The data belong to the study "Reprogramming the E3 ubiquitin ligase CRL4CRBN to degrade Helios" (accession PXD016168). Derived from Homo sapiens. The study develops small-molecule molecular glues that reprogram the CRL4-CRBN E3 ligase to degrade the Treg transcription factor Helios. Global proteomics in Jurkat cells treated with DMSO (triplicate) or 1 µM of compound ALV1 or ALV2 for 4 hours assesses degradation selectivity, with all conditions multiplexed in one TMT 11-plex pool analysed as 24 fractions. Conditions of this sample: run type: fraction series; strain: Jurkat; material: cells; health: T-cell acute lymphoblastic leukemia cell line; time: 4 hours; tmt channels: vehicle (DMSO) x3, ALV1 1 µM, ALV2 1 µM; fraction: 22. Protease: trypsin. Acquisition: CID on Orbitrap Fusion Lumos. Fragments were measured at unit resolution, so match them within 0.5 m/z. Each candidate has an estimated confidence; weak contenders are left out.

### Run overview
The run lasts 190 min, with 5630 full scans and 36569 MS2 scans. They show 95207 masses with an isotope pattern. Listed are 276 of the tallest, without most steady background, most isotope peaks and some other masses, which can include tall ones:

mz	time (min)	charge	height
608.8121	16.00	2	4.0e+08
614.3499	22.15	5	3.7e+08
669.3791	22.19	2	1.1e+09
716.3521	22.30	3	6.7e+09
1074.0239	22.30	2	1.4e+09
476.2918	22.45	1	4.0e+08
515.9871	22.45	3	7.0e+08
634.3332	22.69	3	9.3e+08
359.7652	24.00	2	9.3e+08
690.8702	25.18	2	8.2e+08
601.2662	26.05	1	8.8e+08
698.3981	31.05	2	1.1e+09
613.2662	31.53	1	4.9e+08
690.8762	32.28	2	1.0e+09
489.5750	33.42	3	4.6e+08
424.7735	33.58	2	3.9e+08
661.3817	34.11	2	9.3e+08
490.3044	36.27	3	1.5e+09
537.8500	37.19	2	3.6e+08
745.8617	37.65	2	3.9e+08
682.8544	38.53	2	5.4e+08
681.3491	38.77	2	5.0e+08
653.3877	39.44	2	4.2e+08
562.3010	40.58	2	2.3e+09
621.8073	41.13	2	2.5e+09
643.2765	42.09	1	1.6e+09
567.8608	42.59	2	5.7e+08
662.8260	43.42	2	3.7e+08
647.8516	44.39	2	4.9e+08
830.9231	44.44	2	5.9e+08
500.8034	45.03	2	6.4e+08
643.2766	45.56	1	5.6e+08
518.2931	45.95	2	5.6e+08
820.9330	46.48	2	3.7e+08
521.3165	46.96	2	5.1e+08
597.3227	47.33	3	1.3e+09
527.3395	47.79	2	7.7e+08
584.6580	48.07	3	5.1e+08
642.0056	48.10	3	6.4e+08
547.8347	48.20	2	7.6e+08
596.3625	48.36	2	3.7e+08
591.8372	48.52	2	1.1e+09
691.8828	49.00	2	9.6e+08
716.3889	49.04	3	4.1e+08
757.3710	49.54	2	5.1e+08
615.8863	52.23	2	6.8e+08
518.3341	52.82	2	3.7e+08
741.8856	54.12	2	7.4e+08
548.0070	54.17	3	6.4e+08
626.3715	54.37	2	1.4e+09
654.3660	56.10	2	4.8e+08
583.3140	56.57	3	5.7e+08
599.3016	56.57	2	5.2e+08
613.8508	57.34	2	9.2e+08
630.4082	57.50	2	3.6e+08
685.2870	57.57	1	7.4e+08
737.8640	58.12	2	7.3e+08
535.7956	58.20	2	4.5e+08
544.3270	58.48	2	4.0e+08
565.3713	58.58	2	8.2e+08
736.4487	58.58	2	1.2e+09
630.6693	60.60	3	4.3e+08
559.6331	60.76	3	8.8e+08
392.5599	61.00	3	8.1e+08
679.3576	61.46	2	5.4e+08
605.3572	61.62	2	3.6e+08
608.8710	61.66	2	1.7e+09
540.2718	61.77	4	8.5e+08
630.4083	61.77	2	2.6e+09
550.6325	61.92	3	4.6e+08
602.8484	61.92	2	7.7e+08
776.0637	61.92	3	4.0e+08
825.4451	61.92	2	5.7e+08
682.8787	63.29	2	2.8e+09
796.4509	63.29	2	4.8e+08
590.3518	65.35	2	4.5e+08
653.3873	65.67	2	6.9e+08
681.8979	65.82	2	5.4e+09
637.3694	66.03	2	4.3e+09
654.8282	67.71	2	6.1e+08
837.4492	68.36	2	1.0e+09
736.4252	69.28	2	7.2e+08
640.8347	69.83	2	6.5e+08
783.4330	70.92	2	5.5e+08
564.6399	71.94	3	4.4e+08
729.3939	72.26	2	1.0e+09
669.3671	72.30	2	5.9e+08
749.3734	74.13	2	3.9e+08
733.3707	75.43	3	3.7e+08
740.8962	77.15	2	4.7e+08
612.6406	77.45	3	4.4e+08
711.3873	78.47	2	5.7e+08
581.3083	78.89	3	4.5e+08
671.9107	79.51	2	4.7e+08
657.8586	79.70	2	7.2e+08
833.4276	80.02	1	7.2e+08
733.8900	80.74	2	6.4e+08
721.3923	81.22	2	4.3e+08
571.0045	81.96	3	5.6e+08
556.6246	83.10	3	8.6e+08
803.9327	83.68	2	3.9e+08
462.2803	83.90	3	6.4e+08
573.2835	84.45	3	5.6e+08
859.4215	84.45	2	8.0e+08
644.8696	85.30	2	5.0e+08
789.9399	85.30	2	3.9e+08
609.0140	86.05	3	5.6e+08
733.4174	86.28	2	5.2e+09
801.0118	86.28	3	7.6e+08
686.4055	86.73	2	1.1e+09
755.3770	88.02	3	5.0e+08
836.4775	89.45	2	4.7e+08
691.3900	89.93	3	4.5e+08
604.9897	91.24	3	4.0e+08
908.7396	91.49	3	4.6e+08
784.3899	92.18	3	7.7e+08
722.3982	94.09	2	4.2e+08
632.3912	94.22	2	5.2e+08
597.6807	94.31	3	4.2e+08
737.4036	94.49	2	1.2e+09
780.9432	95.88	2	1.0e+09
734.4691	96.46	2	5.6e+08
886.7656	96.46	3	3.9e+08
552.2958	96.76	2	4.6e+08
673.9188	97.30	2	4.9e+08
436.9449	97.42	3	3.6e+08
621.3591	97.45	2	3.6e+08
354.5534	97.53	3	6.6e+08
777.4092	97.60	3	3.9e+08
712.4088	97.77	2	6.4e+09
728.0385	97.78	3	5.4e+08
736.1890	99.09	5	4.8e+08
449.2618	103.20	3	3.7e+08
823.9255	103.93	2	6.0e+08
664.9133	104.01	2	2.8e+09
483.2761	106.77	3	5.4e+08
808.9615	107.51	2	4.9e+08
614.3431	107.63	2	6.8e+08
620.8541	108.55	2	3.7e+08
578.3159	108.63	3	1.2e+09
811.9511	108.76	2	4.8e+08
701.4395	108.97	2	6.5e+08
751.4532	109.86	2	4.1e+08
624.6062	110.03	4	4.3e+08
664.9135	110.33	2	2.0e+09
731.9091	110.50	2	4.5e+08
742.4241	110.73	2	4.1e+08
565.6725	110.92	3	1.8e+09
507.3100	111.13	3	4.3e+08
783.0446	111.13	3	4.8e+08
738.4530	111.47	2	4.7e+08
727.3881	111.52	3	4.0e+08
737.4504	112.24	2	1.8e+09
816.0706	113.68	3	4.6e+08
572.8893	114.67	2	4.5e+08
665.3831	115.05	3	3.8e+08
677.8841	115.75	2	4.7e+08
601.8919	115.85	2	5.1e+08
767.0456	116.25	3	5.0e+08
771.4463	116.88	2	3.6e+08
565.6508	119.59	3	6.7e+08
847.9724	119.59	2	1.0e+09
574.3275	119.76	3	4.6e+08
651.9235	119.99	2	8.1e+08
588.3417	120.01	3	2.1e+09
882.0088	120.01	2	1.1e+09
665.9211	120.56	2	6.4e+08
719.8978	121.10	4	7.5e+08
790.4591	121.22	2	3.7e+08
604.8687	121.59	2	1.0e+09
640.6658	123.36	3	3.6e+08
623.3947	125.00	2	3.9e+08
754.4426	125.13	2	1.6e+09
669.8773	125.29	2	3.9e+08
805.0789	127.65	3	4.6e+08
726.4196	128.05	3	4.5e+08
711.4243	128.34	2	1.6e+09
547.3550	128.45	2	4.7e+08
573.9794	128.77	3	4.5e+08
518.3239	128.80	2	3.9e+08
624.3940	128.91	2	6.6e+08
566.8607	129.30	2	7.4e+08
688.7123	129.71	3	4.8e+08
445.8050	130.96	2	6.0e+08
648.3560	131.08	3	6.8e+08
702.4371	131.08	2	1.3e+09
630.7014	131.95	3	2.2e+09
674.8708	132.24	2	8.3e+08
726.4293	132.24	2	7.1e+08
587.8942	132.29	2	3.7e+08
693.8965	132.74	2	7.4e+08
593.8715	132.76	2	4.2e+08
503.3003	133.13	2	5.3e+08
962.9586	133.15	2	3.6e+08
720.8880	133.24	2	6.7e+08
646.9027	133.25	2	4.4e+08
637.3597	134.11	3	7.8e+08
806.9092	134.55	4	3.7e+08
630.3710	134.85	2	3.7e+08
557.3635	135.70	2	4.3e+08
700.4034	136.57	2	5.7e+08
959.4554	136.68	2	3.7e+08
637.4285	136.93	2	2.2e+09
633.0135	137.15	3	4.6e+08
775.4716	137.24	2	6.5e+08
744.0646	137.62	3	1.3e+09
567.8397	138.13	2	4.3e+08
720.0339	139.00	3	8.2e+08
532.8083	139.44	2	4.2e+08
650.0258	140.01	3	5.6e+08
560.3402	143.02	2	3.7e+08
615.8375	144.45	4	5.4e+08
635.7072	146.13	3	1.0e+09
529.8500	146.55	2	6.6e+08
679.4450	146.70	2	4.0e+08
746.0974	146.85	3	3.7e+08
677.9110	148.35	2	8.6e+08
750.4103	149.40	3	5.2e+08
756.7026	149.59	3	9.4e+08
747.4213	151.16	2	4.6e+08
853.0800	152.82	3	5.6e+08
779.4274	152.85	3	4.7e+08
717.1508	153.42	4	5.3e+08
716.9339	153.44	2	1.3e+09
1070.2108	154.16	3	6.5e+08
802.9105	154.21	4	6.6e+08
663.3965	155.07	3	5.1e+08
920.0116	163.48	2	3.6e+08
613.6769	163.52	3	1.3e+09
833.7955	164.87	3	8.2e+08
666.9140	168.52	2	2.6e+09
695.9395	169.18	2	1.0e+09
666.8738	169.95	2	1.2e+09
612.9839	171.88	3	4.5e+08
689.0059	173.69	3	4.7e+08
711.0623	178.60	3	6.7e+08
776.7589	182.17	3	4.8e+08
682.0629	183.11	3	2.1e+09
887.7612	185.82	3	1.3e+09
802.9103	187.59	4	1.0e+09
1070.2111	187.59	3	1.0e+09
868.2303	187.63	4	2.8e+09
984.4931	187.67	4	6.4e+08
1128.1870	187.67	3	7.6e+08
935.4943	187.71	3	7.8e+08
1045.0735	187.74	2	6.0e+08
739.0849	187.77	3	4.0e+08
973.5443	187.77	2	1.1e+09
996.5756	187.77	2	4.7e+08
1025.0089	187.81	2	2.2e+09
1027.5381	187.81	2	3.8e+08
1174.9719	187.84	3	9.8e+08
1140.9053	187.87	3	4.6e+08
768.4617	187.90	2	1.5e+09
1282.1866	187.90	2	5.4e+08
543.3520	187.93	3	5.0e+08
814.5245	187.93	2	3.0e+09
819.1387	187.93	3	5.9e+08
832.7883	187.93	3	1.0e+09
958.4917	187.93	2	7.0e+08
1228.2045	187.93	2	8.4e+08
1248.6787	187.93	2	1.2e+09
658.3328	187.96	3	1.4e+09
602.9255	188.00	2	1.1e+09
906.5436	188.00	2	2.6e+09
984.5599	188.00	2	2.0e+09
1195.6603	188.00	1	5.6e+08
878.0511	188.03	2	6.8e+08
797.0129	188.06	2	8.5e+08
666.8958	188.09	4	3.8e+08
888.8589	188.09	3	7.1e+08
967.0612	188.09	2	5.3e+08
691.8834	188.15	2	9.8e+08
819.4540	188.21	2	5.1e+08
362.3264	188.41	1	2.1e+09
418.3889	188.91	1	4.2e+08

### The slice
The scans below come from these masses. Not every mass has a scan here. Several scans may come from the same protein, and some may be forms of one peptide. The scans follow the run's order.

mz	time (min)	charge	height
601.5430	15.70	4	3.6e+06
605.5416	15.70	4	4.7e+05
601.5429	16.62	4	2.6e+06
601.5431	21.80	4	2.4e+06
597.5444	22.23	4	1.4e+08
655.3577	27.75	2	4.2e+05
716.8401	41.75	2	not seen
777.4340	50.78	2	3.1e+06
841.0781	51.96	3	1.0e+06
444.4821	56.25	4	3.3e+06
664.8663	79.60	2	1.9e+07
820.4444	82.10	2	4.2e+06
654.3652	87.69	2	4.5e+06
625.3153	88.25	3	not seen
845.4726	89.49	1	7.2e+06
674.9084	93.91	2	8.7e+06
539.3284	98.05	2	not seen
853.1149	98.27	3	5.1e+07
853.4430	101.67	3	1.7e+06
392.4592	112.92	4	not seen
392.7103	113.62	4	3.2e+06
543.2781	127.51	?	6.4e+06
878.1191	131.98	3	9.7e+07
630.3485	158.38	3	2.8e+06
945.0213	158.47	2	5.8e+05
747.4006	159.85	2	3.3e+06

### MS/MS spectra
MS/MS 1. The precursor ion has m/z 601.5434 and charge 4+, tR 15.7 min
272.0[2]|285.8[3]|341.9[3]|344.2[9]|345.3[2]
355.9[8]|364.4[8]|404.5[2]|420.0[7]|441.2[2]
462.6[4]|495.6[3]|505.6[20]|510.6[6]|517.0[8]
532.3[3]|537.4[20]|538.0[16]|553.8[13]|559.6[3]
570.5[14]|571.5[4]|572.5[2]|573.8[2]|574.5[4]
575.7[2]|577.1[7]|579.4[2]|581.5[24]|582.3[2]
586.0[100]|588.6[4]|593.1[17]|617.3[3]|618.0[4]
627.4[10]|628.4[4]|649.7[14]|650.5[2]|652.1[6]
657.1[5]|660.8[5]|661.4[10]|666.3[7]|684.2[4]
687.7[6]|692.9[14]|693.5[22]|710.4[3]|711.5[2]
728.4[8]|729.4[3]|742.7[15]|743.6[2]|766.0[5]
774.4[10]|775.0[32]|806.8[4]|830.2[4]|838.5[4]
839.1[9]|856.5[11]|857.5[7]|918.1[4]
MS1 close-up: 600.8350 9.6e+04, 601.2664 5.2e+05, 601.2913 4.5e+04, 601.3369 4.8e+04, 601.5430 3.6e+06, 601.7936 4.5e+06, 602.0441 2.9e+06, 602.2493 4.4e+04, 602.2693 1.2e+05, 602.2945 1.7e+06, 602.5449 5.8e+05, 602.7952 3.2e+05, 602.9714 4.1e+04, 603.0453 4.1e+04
Assignment: (tmt)-NPEGTQYSSHPQM(ox)AAMRPR (weak) / (tmt)-NPEGTQYSSHPQMAAM(ox)RPR (weak)
These differ only in where the modification sits.
Ions assigned for the first candidate: 344.2 [b1] | 537.4 [y9²⁺] | 570.5 [b3] | 571.5 [b3 iso1] | 593.1 [y15³⁺] | 627.4 [b4] | 628.4 [b4 iso1] | 649.7 [y11²⁺] | 692.9 [y12²⁺] | 710.4 [b5-H2O] | 728.4 [b5] | 729.4 [b5 iso1] | 774.4 [y13²⁺] | 856.5 [b6] | 857.5 [b6 iso1]

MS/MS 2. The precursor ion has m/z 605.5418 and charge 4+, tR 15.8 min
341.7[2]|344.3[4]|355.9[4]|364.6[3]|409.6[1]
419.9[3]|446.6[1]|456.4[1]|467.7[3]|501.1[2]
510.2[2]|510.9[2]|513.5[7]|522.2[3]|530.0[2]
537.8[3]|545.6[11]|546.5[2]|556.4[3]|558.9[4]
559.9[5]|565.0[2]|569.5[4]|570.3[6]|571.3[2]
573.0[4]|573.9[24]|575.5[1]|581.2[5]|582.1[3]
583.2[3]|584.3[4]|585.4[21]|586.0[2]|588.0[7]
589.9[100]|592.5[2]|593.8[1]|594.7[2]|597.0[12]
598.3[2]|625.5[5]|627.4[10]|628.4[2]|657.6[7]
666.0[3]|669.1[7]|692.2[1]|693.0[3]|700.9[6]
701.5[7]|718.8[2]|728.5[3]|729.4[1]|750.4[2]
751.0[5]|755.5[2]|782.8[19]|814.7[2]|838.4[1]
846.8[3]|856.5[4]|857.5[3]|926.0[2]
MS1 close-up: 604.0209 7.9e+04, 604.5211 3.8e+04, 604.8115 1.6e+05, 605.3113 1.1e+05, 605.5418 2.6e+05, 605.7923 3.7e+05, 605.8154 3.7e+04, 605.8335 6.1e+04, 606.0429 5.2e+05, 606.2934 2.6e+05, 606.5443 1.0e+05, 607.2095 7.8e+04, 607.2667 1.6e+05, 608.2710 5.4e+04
Assignment: (tmt)-NPEGTQYSSHPQM(ox)AAM(ox)RPR (very strong)
Ions assigned: 344.3 [b1] | 545.6 [y9²⁺] | 570.3 [b3] | 571.3 [b3 iso1] | 627.4 [b4] | 666.0 [b10²⁺] | 700.9 [y12²⁺] | 728.5 [b5] | 729.4 [b5 iso1] | 782.8 [y13²⁺] | 856.5 [b6] | 857.5 [b6 iso1]

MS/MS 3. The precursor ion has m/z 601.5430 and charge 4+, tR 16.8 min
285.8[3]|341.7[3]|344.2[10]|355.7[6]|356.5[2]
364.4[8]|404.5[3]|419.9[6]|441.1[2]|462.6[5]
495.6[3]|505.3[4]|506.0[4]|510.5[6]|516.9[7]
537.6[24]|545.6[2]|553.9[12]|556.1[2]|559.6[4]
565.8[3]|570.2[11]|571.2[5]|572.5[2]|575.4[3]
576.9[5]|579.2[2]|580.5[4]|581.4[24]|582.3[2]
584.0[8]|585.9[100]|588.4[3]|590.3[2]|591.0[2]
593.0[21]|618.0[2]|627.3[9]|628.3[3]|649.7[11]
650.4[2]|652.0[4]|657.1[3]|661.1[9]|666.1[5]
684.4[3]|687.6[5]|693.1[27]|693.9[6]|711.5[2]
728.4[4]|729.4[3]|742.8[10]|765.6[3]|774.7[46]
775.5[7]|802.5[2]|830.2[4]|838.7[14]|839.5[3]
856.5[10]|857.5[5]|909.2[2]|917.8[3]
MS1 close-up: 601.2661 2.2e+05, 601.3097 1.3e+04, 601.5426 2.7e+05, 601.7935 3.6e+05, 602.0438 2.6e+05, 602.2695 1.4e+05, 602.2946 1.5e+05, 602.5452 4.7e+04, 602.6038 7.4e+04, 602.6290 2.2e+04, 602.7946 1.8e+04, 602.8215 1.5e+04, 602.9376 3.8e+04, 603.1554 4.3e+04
Compared with scan 2, the neutral mass is about 16.00 Da lighter. The peaks in common include scan 2's b1, b3, b4, b5 and b6. Moved by the same mass, divided by the ion's charge: that scan's y9²⁺ to 537.6, y12²⁺ to 693.1, y13²⁺ to 774.7.
Assignment: (tmt)-NPEGTQYSSHPQMAAM(ox)RPR (weak) / (tmt)-NPEGTQYSSHPQM(ox)AAMRPR (weak)
These differ only in where the modification sits.
Ions assigned for the first candidate: 344.2 [b1] | 441.1 [b2] | 537.6 [y9²⁺] | 553.9 [b8²⁺ or y14-NH3³⁺] | 570.2 [b3] | 571.2 [b3 iso1] | 575.4 [y4] | 593.0 [y15³⁺] | 627.3 [b4] | 649.7 [y11²⁺] | 693.1 [y12²⁺] | 728.4 [b5] | 774.7 [y13²⁺] | 838.7 [y14²⁺] | 856.5 [b6] | 857.5 [b6 iso1]

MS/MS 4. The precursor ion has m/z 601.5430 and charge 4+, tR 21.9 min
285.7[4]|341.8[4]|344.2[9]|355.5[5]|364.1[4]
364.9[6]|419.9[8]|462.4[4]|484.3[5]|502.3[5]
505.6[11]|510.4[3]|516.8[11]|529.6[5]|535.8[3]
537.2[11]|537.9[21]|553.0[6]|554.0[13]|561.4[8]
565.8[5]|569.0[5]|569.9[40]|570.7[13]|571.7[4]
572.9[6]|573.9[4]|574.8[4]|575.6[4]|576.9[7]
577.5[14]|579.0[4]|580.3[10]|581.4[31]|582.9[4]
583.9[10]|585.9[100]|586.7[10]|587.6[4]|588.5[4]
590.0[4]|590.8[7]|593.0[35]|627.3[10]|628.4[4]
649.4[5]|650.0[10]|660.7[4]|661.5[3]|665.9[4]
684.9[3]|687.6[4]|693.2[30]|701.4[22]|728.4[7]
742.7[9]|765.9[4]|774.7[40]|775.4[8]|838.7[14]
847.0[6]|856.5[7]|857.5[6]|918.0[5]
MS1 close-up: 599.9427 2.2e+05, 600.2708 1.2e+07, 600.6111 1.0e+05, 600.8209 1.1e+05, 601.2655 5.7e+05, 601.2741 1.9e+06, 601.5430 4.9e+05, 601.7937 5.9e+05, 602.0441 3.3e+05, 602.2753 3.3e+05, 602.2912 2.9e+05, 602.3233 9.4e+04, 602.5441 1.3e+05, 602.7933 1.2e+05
Compared with scan 2, this peptide measures about 16.00 Da lighter. The peaks in common include that scan's b1, b4, b5, b6 and b10²⁺. Moved by the same mass, divided by the ion's charge: that scan's y9²⁺ to 537.2, y12²⁺ to 693.2, y13²⁺ to 774.7.
Assignment: (tmt)-NPEGTQYSSHPQM(ox)AAMRPR (weak) / (tmt)-NPEGTQYSSHPQMAAM(ox)RPR (weak)
These differ only in where the modification sits.
Ions assigned for the first candidate: 344.2 [b1] | 516.8 [y13³⁺] | 537.2 [y9²⁺] | 593.0 [y15³⁺] | 627.3 [b4] | 628.4 [b4 iso1] | 665.9 [b10²⁺] | 693.2 [y12²⁺] | 701.4 [y6] | 728.4 [b5] | 774.7 [y13²⁺] | 838.7 [y14²⁺] | 856.5 [b6]

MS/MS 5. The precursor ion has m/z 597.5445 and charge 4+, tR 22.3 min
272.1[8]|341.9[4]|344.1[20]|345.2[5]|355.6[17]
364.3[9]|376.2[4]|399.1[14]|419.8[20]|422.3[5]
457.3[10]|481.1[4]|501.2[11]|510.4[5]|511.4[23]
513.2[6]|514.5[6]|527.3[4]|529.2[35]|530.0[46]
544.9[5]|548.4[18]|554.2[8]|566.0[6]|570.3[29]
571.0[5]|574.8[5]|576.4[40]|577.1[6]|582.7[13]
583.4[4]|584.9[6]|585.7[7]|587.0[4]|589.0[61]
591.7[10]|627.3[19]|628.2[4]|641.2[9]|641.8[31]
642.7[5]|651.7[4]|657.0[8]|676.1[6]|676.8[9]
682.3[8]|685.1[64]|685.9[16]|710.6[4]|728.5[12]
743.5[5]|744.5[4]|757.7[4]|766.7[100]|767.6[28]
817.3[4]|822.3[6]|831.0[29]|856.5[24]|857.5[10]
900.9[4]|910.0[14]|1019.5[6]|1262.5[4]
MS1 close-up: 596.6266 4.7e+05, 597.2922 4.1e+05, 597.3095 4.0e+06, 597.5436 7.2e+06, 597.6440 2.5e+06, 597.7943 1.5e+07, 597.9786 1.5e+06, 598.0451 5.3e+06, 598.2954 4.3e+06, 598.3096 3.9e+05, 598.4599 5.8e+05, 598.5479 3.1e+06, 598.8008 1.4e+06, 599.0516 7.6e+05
Relative to scan 2, the neutral mass is about 31.99 Da lighter. Shared peaks include scan 2's b1, b3, b4, b5 and b6. Moved by the same mass, divided by the ion's charge: that scan's y9²⁺ to 529.2, y12²⁺ to 685.1, y13²⁺ to 766.7.
Assignment: (tmt)-NPEGTQYSSHPQMAAMRPR (very strong)
Ions assigned: 272.1 [y2] | 344.1 [b1] | 399.1 [y10³⁺] | 457.3 [y12³⁺] | 511.4 [y13³⁺] | 529.2 [y9²⁺] | 570.3 [b3] | 627.3 [b4] | 628.2 [b4 iso1] | 641.2 [y11²⁺] | 657.0 [b10-H2O²⁺] | 685.1 [y12²⁺] | 728.5 [b5] | 766.7 [y13²⁺] | 856.5 [b6] | 857.5 [b6 iso1] | 1019.5 [b7]

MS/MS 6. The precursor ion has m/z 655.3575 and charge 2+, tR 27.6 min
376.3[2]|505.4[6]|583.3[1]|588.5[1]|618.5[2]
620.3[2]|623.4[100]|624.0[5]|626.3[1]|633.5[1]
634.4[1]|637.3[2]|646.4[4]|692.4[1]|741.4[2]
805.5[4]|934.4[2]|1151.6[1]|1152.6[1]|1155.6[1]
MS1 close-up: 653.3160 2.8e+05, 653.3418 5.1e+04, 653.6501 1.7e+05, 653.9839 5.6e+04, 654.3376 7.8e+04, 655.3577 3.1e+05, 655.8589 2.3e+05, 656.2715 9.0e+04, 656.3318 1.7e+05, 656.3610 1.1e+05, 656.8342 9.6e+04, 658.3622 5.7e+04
Assignment: (tmt)-EM(ox)GEIEK(tmt) (weak) / (tmt)-EM(ox)ADLEK(tmt) (very weak)
Different peptides fit this precursor.
Ions assigned for the first candidate: 376.3 [y1] | 505.4 [y2] | 618.5 [y3] | 646.4 [p-H2O²⁺] | 692.4 [b4] | 805.5 [b5]

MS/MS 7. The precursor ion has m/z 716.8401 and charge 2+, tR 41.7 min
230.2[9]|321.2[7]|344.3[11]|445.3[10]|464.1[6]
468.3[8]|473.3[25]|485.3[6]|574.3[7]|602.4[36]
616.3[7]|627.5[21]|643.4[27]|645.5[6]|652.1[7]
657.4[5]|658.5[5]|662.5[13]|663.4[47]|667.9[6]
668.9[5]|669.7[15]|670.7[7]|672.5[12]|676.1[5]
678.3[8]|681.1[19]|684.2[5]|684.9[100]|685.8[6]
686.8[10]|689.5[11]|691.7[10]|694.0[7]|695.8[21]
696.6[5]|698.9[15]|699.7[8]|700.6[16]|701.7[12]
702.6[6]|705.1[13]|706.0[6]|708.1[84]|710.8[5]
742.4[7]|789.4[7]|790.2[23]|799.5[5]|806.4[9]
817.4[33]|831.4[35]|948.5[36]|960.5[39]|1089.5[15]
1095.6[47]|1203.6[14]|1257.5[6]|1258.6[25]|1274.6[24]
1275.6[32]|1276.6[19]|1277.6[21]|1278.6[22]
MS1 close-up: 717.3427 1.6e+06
Assignment: (tmt)-NEESQMFYR (very strong)
Ions assigned: 321.2 [y2-NH3] | 344.3 [b1] | 445.3 [a2] | 468.3 [y3-NH3] | 473.3 [b2] | 485.3 [y3] | 574.3 [a3] | 602.4 [b3] | 616.3 [y4] | 708.1 [p-H2O²⁺] | 789.4 [a5] | 799.5 [b5-H2O] | 817.4 [b5] | 831.4 [y6] | 948.5 [b6] | 960.5 [y7] | 1089.5 [y8] | 1095.6 [b7] | 1258.6 [b8]

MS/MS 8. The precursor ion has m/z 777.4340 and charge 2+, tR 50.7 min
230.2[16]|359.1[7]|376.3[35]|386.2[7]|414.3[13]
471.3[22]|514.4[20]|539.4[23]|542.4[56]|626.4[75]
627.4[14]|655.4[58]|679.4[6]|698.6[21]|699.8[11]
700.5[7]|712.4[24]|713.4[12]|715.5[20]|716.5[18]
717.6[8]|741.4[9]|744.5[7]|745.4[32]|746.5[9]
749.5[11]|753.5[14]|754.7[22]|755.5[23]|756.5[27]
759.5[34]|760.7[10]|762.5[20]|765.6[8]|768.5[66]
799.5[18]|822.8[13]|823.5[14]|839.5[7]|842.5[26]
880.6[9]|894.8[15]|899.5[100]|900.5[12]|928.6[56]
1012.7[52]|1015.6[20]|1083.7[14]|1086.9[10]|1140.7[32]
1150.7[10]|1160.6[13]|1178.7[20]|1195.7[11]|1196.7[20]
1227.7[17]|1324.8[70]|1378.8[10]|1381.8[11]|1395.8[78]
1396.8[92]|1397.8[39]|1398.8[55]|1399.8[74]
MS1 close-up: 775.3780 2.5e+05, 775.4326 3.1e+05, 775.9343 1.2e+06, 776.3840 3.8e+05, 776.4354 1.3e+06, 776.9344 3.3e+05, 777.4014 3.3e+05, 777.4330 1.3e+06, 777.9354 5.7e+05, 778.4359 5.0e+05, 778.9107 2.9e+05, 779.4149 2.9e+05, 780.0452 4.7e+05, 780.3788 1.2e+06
Assignment: (tmt)-PSGALGSESYK(tmt) (very strong)
Ions assigned: 376.3 [y1] | 386.2 [a2] | 414.3 [b2] | 471.3 [b3] | 514.4 [a4] | 539.4 [y2] | 542.4 [b4] | 626.4 [y3] | 627.4 [y3 iso1] | 655.4 [b5] | 712.4 [b6] | 713.4 [b6 iso1] | 755.5 [y4] | 768.5 [p-H2O²⁺] | 799.5 [b7] | 842.5 [y5] | 899.5 [y6] | 900.5 [y6 iso1] | 928.6 [b8] | 1012.7 [y7] | 1015.6 [b9] | 1083.7 [y8] | 1140.7 [y9] | 1150.7 [a10] | 1160.6 [b10-H2O] | 1178.7 [b10] | 1227.7 [y10]

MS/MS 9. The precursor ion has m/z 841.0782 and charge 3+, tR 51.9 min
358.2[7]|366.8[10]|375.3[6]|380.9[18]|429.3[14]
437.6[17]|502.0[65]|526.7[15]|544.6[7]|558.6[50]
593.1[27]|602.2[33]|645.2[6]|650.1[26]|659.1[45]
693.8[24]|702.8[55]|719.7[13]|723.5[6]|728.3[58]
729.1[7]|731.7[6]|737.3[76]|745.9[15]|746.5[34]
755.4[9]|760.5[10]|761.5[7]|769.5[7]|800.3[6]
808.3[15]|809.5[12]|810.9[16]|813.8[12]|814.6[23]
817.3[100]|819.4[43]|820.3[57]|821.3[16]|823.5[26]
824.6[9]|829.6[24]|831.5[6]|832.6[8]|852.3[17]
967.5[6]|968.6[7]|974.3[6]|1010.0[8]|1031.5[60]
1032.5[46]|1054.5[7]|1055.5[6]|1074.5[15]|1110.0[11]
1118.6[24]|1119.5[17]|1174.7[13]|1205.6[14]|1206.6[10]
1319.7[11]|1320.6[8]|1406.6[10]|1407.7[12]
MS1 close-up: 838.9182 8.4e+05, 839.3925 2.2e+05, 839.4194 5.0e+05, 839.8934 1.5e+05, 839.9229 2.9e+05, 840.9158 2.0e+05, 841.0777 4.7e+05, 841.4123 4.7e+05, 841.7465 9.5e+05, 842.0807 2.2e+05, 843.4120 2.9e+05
Assignment: (tmt)-QAPPHIELSNSSPDPM(ox)AEAER (very strong)
Ions assigned: 375.3 [y3] | 380.9 [b5²⁺] | 429.3 [b2] | 437.6 [b6²⁺] | 502.0 [b7²⁺] | 558.6 [b8²⁺] | 602.2 [b9²⁺] | 650.1 [b10-H2O²⁺] | 659.1 [b10²⁺] | 702.8 [b11²⁺] | 745.9 [b12²⁺] | 760.5 [b5 or y14²⁺] | 819.4 [y7] | 852.3 [b14²⁺] | 974.3 [b16²⁺] | 1010.0 [b17²⁺] | 1031.5 [y9] | 1032.5 [y9 iso1] | 1074.5 [b18²⁺] | 1110.0 [b19²⁺] | 1118.6 [y10] | 1119.5 [y10 iso1] | 1205.6 [y11] | 1206.6 [y11 iso1] | 1319.7 [y12] | 1320.6 [y12 iso1] | 1406.6 [y13]

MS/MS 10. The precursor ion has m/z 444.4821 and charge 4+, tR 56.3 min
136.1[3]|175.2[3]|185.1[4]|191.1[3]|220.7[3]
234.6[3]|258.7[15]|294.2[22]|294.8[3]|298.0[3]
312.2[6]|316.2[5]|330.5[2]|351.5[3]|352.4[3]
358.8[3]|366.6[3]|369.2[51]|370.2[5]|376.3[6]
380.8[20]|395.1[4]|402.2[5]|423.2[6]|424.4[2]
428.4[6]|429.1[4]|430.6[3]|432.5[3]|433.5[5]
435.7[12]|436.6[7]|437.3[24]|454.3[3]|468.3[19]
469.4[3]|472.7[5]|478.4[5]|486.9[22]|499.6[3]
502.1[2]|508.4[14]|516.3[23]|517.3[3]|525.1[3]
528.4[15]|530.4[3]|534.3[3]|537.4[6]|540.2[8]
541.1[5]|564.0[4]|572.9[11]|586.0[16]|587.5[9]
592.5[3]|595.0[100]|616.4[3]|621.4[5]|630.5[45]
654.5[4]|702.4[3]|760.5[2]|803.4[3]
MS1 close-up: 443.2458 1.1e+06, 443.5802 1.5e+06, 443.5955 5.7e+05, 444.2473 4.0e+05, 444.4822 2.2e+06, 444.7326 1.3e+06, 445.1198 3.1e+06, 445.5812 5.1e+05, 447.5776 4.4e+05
Assignment: (tmt)-THYELVTDAFGHR (very strong)
Ions assigned: 136.1 [Imm-Y] | 175.2 [y1] | 258.7 [y4²⁺] | 294.2 [y2-H2O or y5²⁺] | 312.2 [y2] | 369.2 [y3] | 370.2 [y3 iso1] | 380.8 [b4²⁺] | 402.2 [y7²⁺] | 437.3 [b5²⁺] | 468.3 [b2] | 469.4 [b2 iso1] | 486.9 [b6²⁺] | 508.4 [y9²⁺] | 516.3 [y4] | 517.3 [y4 iso1] | 528.4 [b7-H2O²⁺ or b12-H2O³⁺] | 537.4 [b7²⁺] | 572.9 [y10²⁺] | 586.0 [b8-H2O²⁺] | 587.5 [y5] | 595.0 [b8²⁺] | 630.5 [b9²⁺] | 654.5 [y11²⁺] | 702.4 [y6] | 760.5 [b4] | 803.4 [y7]

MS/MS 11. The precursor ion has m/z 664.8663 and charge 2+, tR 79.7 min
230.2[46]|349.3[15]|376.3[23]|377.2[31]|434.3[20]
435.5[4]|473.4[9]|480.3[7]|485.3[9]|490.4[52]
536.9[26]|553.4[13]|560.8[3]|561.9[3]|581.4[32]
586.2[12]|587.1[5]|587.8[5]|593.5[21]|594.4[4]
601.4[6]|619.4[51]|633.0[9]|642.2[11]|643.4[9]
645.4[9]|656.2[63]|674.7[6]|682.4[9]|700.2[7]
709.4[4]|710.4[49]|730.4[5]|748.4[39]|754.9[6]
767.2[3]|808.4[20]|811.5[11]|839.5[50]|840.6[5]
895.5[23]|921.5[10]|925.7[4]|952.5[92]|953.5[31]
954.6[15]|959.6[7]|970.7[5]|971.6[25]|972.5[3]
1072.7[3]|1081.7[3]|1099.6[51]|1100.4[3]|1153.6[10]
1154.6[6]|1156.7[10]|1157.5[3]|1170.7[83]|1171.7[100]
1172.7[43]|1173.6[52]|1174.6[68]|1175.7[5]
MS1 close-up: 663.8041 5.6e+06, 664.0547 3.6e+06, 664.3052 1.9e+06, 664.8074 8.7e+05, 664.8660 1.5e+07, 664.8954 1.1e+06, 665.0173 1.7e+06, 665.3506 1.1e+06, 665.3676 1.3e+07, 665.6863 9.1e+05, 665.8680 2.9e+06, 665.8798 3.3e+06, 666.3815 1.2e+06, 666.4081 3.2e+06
Assignment: (tmt)-FGFEENK(tmt) (very strong)
Ions assigned: 349.3 [a1] | 376.3 [y1] | 377.2 [b1] | 434.3 [b2] | 473.4 [y2-NH3] | 490.4 [y2] | 553.4 [a3] | 581.4 [b3] | 601.4 [y3-H2O] | 619.4 [y3] | 656.2 [p-H2O²⁺] | 682.4 [a4] | 710.4 [b4] | 730.4 [y4-H2O] | 748.4 [y4] | 811.5 [a5] | 839.5 [b5] | 840.6 [b5 iso1] | 895.5 [y5] | 952.5 [y6]

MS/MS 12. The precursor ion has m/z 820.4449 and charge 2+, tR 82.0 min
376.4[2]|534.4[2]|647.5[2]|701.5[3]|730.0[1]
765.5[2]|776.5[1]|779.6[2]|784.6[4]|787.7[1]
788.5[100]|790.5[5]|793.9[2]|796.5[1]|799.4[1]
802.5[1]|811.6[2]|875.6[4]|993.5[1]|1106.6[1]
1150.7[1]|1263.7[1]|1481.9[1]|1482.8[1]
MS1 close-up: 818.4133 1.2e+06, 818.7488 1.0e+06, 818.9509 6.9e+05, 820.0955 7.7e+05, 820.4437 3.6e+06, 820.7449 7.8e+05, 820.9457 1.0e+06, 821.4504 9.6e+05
Assignment: (tmt)-M(ox)IC(cam)DVEISAK(tmt) (strong)
Ions assigned: 376.4 [y1] | 534.4 [y3] | 647.5 [y4] | 765.5 [b4] | 875.6 [y6] | 993.5 [b6] | 1106.6 [b7]

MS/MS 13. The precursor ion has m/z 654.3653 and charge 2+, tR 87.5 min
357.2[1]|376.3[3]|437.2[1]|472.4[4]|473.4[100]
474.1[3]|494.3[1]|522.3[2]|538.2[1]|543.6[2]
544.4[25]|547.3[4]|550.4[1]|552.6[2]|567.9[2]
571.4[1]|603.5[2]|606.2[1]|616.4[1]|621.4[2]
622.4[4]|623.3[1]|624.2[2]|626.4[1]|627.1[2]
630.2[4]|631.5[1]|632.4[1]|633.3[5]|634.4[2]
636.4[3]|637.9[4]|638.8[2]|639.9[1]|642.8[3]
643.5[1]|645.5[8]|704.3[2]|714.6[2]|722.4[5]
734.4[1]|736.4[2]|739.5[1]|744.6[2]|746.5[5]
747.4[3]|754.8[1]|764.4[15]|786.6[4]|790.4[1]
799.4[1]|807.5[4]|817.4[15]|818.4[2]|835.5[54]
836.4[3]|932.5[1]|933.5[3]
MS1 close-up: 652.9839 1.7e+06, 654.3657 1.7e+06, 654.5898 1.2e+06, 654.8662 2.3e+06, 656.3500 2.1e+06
Assignment: LTC(cam)FELAPK(tmt) (very strong)
Ions assigned: 376.3 [y1] | 473.4 [y2] | 522.3 [b4] | 544.4 [y3] | 547.3 [y7²⁺] | 633.3 [b5-H2O] | 634.4 [b5-H2O iso1] | 645.5 [p-H2O²⁺] | 746.5 [b6-H2O] | 747.4 [b6-H2O iso1] | 764.4 [b6] | 786.6 [y5] | 807.5 [a7] | 817.4 [b7-H2O] | 818.4 [b7-H2O iso1] | 835.5 [b7] | 836.4 [b7 iso1] | 933.5 [y6]

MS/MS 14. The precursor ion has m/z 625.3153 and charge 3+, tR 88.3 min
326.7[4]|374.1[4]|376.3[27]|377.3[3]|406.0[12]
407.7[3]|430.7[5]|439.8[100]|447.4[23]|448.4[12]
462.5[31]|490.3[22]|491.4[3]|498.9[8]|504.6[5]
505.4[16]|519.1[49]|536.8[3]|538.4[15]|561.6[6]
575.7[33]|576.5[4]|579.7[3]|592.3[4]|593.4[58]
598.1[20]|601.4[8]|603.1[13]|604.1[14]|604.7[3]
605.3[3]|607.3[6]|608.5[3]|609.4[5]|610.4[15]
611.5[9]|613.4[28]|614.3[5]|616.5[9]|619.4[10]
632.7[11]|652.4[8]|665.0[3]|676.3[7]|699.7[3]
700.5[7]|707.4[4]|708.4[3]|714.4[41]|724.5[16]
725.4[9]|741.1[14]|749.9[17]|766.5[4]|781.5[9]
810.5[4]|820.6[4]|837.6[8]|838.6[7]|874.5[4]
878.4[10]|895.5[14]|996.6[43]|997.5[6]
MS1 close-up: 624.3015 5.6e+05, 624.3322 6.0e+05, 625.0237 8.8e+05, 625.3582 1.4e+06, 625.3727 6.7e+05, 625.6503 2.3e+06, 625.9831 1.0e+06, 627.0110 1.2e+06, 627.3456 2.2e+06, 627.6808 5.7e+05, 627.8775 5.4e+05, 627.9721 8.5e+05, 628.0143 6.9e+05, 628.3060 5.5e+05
Assignment: (tmt)-PFEYETPEM(ox)EK(tmt) (very strong)
Ions assigned: 326.7 [y3²⁺] | 376.3 [y1] | 377.3 [y1 iso1] | 439.8 [y5²⁺] | 490.3 [y6²⁺] | 498.9 [b6²⁺] | 505.4 [y2] | 538.4 [b7-H2O²⁺] | 603.1 [b8-H2O²⁺] | 619.4 [p-H2O³⁺] | 652.4 [y3] | 676.3 [b9-H2O²⁺] | 741.1 [b10-H2O²⁺] | 749.9 [b10²⁺] | 766.5 [b4] | 781.5 [y4] | 878.4 [y5] | 895.5 [b5] | 996.6 [b6] | 997.5 [b6 iso1]

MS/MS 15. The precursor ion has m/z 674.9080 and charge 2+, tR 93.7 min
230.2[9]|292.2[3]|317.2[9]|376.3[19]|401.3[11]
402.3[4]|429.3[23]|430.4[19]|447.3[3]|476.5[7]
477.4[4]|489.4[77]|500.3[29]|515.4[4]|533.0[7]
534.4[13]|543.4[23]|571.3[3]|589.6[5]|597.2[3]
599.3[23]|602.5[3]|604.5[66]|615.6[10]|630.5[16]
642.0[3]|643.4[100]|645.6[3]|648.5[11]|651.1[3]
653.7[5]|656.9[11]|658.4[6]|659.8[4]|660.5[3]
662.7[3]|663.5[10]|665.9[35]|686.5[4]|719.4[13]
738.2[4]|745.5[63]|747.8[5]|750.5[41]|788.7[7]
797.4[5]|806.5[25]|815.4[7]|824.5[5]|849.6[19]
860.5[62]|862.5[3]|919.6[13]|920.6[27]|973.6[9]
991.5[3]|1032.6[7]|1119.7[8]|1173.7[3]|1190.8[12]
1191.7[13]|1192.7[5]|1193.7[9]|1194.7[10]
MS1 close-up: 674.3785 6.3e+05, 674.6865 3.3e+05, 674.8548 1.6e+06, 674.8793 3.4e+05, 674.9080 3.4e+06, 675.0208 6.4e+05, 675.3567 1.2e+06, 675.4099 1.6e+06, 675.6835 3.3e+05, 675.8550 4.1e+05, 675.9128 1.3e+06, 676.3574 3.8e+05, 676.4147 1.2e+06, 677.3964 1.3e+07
Assignment: (tmt)-SLLSN(deam)DLK(tmt) (very strong)
Ions assigned: 317.2 [b1] | 376.3 [y1] | 430.4 [b2] | 489.4 [y2] | 515.4 [a3] | 543.4 [b3] | 602.5 [a4] | 604.5 [y3] | 630.5 [b4] | 665.9 [p-H2O²⁺] | 719.4 [y4] | 745.5 [b5] | 806.5 [y5] | 860.5 [b6] | 919.6 [y6] | 973.6 [b7] | 1032.6 [y7]

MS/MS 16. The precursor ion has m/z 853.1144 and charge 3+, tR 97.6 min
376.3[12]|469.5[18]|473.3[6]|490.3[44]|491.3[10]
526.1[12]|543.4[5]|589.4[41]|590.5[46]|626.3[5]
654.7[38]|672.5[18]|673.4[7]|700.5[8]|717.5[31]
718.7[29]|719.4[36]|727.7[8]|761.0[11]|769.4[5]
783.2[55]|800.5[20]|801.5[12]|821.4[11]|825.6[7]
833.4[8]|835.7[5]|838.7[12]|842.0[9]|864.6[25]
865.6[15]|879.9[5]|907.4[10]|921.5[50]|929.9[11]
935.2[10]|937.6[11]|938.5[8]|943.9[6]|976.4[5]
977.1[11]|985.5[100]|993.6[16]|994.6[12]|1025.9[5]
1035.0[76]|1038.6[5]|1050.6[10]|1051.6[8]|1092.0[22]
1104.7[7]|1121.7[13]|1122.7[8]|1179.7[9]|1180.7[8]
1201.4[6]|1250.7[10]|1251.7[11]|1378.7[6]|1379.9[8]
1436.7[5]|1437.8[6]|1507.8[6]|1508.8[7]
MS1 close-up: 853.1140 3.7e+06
Assignment: (tmt)-AELEQHLEQEQEFQVNK(tmt) (very strong)
Ions assigned: 376.3 [y1] | 469.5 [b6²⁺] | 473.3 [y2-NH3] | 490.3 [y2] | 491.3 [y2 iso1] | 526.1 [b7²⁺] | 543.4 [b3] | 589.4 [y3] | 590.5 [b8²⁺] | 654.7 [b9²⁺] | 672.5 [b4] | 673.4 [b4 iso1] | 700.5 [y4-NH3] | 717.5 [y4] | 719.4 [b10²⁺] | 783.2 [b11²⁺] | 800.5 [b5] | 801.5 [b5 iso1] | 838.7 [b12-H2O²⁺] | 864.6 [y5] | 865.6 [y5 iso1] | 937.6 [b6] | 938.5 [b6 iso1] | 985.5 [b14²⁺] | 993.6 [y6] | 994.6 [y6 iso1] | 1035.0 [b15²⁺] | 1050.6 [b7] | 1051.6 [b7 iso1] | 1092.0 [b16²⁺] | 1104.7 [y7-NH3] | 1121.7 [y7] | 1122.7 [y7 iso1] | 1179.7 [b8] | 1180.7 [b8 iso1] | 1250.7 [y8] | 1378.7 [y9] | 1436.7 [b10] | 1507.8 [y10]

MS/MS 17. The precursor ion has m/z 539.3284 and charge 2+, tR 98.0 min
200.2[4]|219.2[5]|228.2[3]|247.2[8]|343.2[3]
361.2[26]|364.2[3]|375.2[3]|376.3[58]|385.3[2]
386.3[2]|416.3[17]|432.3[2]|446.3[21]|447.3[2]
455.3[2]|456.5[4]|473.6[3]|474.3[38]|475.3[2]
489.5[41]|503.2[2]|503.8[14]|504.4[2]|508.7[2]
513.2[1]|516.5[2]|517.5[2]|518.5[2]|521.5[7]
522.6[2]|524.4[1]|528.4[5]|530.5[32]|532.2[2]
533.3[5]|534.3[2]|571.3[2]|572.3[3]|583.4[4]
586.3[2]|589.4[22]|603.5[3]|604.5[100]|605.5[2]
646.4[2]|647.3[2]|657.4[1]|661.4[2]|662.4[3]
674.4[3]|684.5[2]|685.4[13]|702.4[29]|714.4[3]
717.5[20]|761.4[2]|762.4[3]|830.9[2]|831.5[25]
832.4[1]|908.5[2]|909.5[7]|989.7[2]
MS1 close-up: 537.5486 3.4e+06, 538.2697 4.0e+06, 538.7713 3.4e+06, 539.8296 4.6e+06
Assignment: VFNIDLK(tmt) (very strong)
Ions assigned: 219.2 [a2] | 247.2 [b2] | 343.2 [b3-H2O] | 361.2 [b3] | 376.3 [y1] | 416.3 [y5²⁺] | 446.3 [a4] | 474.3 [b4] | 475.3 [b4 iso1] | 489.5 [y2] | 530.5 [p-H2O²⁺] | 571.3 [b5-H2O] | 572.3 [b5-NH3] | 589.4 [b5] | 604.5 [y3] | 605.5 [y3 iso1] | 674.4 [a6] | 685.4 [b6-NH3] | 702.4 [b6] | 717.5 [y4] | 831.5 [y5] | 832.4 [y5 iso1]

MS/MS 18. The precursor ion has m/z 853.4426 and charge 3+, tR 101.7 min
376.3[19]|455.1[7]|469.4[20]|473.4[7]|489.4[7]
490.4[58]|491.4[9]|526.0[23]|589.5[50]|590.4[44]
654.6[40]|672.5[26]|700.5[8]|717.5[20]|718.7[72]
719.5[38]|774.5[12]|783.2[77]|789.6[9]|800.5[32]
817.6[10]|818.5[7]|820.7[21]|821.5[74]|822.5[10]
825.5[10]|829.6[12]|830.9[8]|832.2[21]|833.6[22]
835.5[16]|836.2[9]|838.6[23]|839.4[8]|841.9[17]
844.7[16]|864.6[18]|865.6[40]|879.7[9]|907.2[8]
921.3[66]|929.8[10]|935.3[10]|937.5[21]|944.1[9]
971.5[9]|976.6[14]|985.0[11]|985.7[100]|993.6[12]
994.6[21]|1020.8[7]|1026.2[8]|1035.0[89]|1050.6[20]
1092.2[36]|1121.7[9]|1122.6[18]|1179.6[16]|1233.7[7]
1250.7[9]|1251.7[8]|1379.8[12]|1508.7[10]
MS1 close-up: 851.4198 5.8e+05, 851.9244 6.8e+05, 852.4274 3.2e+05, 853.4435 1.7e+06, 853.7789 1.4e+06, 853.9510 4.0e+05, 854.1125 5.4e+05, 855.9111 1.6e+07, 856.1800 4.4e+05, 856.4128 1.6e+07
Relative to scan 16, this peptide measures about 0.98 Da heavier. The peaks in common include that scan's b15²⁺, b16²⁺, y1, y2, y3, y4, y5 and y6.
Assignment: (tmt)-AELEQHLEQEQ(deam)EFQVNK(tmt) (weak) / (tmt)-AELEQHLEQ(deam)EQEFQVNK(tmt) (very weak) / (tmt)-AELEQHLEQEQEFQ(deam)VNK(tmt) (very weak)
These differ only in where the modification sits.
Ions assigned for the first candidate: 376.3 [y1] | 469.4 [b6²⁺] | 473.4 [y2-NH3] | 490.4 [y2] | 491.4 [y2 iso1] | 526.0 [b7²⁺] | 589.5 [y3] | 654.6 [b9²⁺] | 672.5 [b4] | 700.5 [y4-NH3] | 717.5 [y4] | 718.7 [b10²⁺] | 774.5 [b11-H2O²⁺] | 783.2 [b11²⁺] | 800.5 [b5] | 864.6 [y5] | 921.3 [b13²⁺] | 937.5 [b6] | 944.1 [y13²⁺] | 976.6 [y6-NH3 or b14-H2O²⁺] | 985.7 [b14²⁺] | 993.6 [y6] | 1026.2 [b15-H2O²⁺] | 1035.0 [b15²⁺] | 1050.6 [b7] | 1092.2 [b16²⁺] | 1122.6 [y7] | 1179.6 [b8] | 1233.7 [y8-H2O] | 1379.8 [y9] | 1508.7 [y10]

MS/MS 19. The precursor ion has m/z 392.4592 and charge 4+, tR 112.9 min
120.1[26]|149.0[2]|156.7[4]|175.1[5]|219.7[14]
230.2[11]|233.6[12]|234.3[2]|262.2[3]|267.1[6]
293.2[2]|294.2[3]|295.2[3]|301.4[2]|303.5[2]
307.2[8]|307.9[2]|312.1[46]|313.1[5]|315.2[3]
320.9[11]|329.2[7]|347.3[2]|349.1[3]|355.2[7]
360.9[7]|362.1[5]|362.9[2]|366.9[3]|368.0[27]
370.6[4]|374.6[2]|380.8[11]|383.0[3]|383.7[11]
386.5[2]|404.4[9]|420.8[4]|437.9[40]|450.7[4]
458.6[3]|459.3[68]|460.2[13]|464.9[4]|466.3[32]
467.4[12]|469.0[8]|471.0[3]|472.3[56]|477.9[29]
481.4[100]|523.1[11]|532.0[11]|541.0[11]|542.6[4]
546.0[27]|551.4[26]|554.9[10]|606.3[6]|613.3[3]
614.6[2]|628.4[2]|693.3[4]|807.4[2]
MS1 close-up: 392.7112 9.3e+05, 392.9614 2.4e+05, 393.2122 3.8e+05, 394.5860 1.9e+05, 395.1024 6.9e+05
Assignment: (tmt)-VHFFNSFFHR (very strong)
Ions assigned: 120.1 [Imm-F] | 175.1 [y1] | 230.2 [y3²⁺] | 233.6 [b2²⁺] | 294.2 [y2-H2O] | 312.1 [y2] | 329.2 [b1] | 368.0 [y8³⁺] | 380.8 [b4²⁺] | 404.4 [y6²⁺] | 437.9 [b5²⁺] | 459.3 [y3] | 460.2 [y3 iso1] | 466.3 [b2] | 467.4 [b2 iso1] | 472.3 [b6-H2O²⁺] | 477.9 [y7²⁺] | 481.4 [b6²⁺] | 546.0 [b7-H2O²⁺] | 551.4 [y8²⁺] | 554.9 [b7²⁺] | 606.3 [y4] | 613.3 [b3] | 628.4 [b8²⁺] | 693.3 [y5] | 807.4 [y6]

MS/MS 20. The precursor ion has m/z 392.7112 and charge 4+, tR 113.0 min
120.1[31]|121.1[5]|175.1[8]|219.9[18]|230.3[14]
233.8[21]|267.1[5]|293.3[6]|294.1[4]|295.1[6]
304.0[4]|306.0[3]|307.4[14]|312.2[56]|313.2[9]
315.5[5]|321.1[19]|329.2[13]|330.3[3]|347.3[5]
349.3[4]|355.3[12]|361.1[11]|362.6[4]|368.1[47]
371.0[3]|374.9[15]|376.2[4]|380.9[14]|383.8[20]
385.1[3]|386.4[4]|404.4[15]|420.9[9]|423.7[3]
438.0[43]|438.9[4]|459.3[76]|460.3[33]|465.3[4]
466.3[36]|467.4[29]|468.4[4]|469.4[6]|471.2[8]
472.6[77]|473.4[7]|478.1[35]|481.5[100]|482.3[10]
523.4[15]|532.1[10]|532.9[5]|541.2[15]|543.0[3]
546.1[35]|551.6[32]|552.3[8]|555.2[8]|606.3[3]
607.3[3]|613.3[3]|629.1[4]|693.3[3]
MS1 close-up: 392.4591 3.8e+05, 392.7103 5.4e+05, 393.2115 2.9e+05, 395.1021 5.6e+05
Assignment: (tmt)-VHFFNSFFHR with an M+1 precursor (very strong)
Ions assigned: 120.1 [Imm-F] | 175.1 [y1] | 230.3 [y3²⁺] | 233.8 [b2²⁺] | 307.4 [b3²⁺] | 312.2 [y2] | 329.2 [b1] | 347.3 [y5²⁺] | 368.1 [y8³⁺] | 380.9 [b4²⁺] | 404.4 [y6²⁺] | 438.0 [b5²⁺] | 459.3 [y3] | 466.3 [b2] | 478.1 [y7²⁺] | 481.5 [b6²⁺] | 551.6 [y8²⁺] | 606.3 [y4] | 613.3 [b3] | 693.3 [y5]

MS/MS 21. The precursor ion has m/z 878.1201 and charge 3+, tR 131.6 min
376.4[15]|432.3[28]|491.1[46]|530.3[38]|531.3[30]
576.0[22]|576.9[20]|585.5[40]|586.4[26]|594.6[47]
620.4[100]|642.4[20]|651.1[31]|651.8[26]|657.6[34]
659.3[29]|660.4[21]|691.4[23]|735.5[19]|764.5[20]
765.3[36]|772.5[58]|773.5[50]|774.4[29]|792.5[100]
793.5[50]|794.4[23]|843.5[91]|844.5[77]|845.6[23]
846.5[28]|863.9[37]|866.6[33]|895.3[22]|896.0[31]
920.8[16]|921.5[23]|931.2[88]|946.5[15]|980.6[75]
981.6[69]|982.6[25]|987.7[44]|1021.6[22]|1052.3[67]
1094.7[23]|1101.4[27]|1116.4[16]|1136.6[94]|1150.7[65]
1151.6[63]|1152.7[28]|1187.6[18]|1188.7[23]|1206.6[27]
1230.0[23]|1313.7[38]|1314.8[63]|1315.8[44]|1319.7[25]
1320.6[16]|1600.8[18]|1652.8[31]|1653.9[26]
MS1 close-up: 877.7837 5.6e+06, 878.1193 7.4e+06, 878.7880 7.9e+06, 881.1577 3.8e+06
Assignment: unidentified

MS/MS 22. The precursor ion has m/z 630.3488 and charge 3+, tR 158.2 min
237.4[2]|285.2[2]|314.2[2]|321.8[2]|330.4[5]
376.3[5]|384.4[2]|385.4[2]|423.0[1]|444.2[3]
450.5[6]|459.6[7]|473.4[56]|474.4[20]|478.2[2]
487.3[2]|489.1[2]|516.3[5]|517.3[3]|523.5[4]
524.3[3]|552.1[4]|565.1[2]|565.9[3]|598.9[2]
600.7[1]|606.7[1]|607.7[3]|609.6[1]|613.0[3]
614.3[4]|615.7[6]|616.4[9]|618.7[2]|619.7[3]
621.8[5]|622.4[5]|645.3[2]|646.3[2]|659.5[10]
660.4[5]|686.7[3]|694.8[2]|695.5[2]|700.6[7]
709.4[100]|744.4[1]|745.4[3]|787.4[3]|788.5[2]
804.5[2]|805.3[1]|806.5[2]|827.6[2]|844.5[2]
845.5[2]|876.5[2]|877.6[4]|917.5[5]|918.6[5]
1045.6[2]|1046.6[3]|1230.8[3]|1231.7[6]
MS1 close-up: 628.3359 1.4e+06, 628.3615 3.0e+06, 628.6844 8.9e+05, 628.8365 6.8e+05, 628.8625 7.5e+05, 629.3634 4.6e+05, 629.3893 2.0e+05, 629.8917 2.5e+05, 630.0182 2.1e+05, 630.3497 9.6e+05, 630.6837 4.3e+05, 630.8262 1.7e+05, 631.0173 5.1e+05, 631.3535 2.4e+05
Assignment: (tmt)-DVWSSIQGQWPK(tmt) (very strong)
Ions assigned: 330.4 [y3²⁺] | 376.3 [y1] | 444.2 [b2] | 473.4 [y2] | 474.4 [y2 iso1] | 523.5 [b7²⁺] | 552.1 [b8²⁺] | 659.5 [y3] | 660.4 [y3 iso1] | 787.4 [y4] | 788.5 [y4 iso1] | 804.5 [b5] | 917.5 [b6] | 1045.6 [b7] | 1230.8 [b9]

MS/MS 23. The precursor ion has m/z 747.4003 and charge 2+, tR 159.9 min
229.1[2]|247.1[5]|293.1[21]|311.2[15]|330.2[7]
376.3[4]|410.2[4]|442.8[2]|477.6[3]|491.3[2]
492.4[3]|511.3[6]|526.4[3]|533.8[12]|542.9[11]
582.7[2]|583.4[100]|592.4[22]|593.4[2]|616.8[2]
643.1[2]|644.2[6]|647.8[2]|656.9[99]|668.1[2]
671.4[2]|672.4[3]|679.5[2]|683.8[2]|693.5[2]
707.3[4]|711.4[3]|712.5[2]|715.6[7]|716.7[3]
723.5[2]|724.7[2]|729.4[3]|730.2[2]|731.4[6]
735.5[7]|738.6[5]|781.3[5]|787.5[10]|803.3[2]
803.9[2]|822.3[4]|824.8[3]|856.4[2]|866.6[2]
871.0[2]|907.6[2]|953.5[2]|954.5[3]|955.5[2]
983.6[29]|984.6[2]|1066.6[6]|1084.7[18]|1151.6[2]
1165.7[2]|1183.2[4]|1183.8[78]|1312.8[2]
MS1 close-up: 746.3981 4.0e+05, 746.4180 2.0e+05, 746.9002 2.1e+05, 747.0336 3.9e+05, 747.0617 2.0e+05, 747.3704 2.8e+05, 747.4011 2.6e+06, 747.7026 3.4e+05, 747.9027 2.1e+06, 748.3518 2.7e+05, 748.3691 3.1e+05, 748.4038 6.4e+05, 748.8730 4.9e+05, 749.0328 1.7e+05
Assignment: (tmt)-LTVEDPVTVEY (very strong)
Ions assigned: 293.1 [y2-H2O] | 311.2 [y2] | 410.2 [y3] | 511.3 [y4] | 526.4 [b3-NH3] | 592.4 [y5-H2O or b9²⁺] | 672.4 [b4] | 707.3 [y6] | 738.6 [p-H2O²⁺] | 787.5 [b5] | 822.3 [y7] | 866.6 [b6-H2O] | 983.6 [b7] | 984.6 [b7 iso1] | 1066.6 [b8-H2O] | 1084.7 [b8] | 1165.7 [b9-H2O] | 1183.8 [b9] | 1312.8 [b10]

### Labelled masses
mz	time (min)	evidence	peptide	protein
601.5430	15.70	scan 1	(tmt)-NPEGTQYSSHPQM(ox)AAMRPR (site uncertain)	TOX
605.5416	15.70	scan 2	(tmt)-NPEGTQYSSHPQM(ox)AAM(ox)RPR	TOX
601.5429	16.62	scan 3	(tmt)-NPEGTQYSSHPQMAAM(ox)RPR (site uncertain)	TOX
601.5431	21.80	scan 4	(tmt)-NPEGTQYSSHPQM(ox)AAMRPR (site uncertain)	TOX
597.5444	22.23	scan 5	(tmt)-NPEGTQYSSHPQMAAMRPR	TOX
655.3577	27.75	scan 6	(tmt)-EM(ox)GEIEK(tmt) (only a guess)	-
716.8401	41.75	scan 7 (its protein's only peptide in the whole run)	(tmt)-NEESQMFYR	FASTKD3 (rests on one peptide)
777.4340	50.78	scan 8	(tmt)-PSGALGSESYK(tmt)	EHMT1
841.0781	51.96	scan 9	(tmt)-QAPPHIELSNSSPDPM(ox)AEAER	PALM2AKAP2
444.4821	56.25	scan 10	(tmt)-THYELVTDAFGHR	RBM15
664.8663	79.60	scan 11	(tmt)-FGFEENK(tmt)	MND1 (or a close relative)
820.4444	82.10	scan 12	(tmt)-M(ox)IC(cam)DVEISAK(tmt)	POLA1
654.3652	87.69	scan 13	LTC(cam)FELAPK(tmt)	IFI16
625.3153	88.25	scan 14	(tmt)-PFEYETPEM(ox)EK(tmt)	IFI16
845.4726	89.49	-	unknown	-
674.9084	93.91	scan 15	(tmt)-SLLSN(deam)DLK(tmt)	IFI16 (or a close relative)
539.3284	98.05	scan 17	VFNIDLK(tmt)	IFI16
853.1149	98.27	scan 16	(tmt)-AELEQHLEQEQEFQVNK(tmt)	CCDC6
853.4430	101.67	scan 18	(tmt)-AELEQHLEQEQ(deam)EFQVNK(tmt) (site uncertain)	CCDC6
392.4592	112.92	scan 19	(tmt)-VHFFNSFFHR	SENP5
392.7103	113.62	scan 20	(tmt)-VHFFNSFFHR with an M+1 precursor	SENP5
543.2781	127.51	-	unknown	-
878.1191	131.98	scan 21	unknown	-
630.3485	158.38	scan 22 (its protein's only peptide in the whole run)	(tmt)-DVWSSIQGQWPK(tmt)	ARID4B (rests on one peptide)
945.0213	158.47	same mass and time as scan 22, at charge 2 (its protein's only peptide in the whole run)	(tmt)-DVWSSIQGQWPK(tmt)	ARID4B (rests on one peptide)
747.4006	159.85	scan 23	(tmt)-LTVEDPVTVEY	PSMA7 (or a close relative)

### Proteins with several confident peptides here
- Scans 13, 14, 15 and 17: 4 peptides of Gamma-interferon-inducible protein 16 (IFI16, Q16666). These scans cover residues 27-34, 215-225, 615-621 and 735-743 of its 785 residues. 1 of the peptides could also come from a close relative.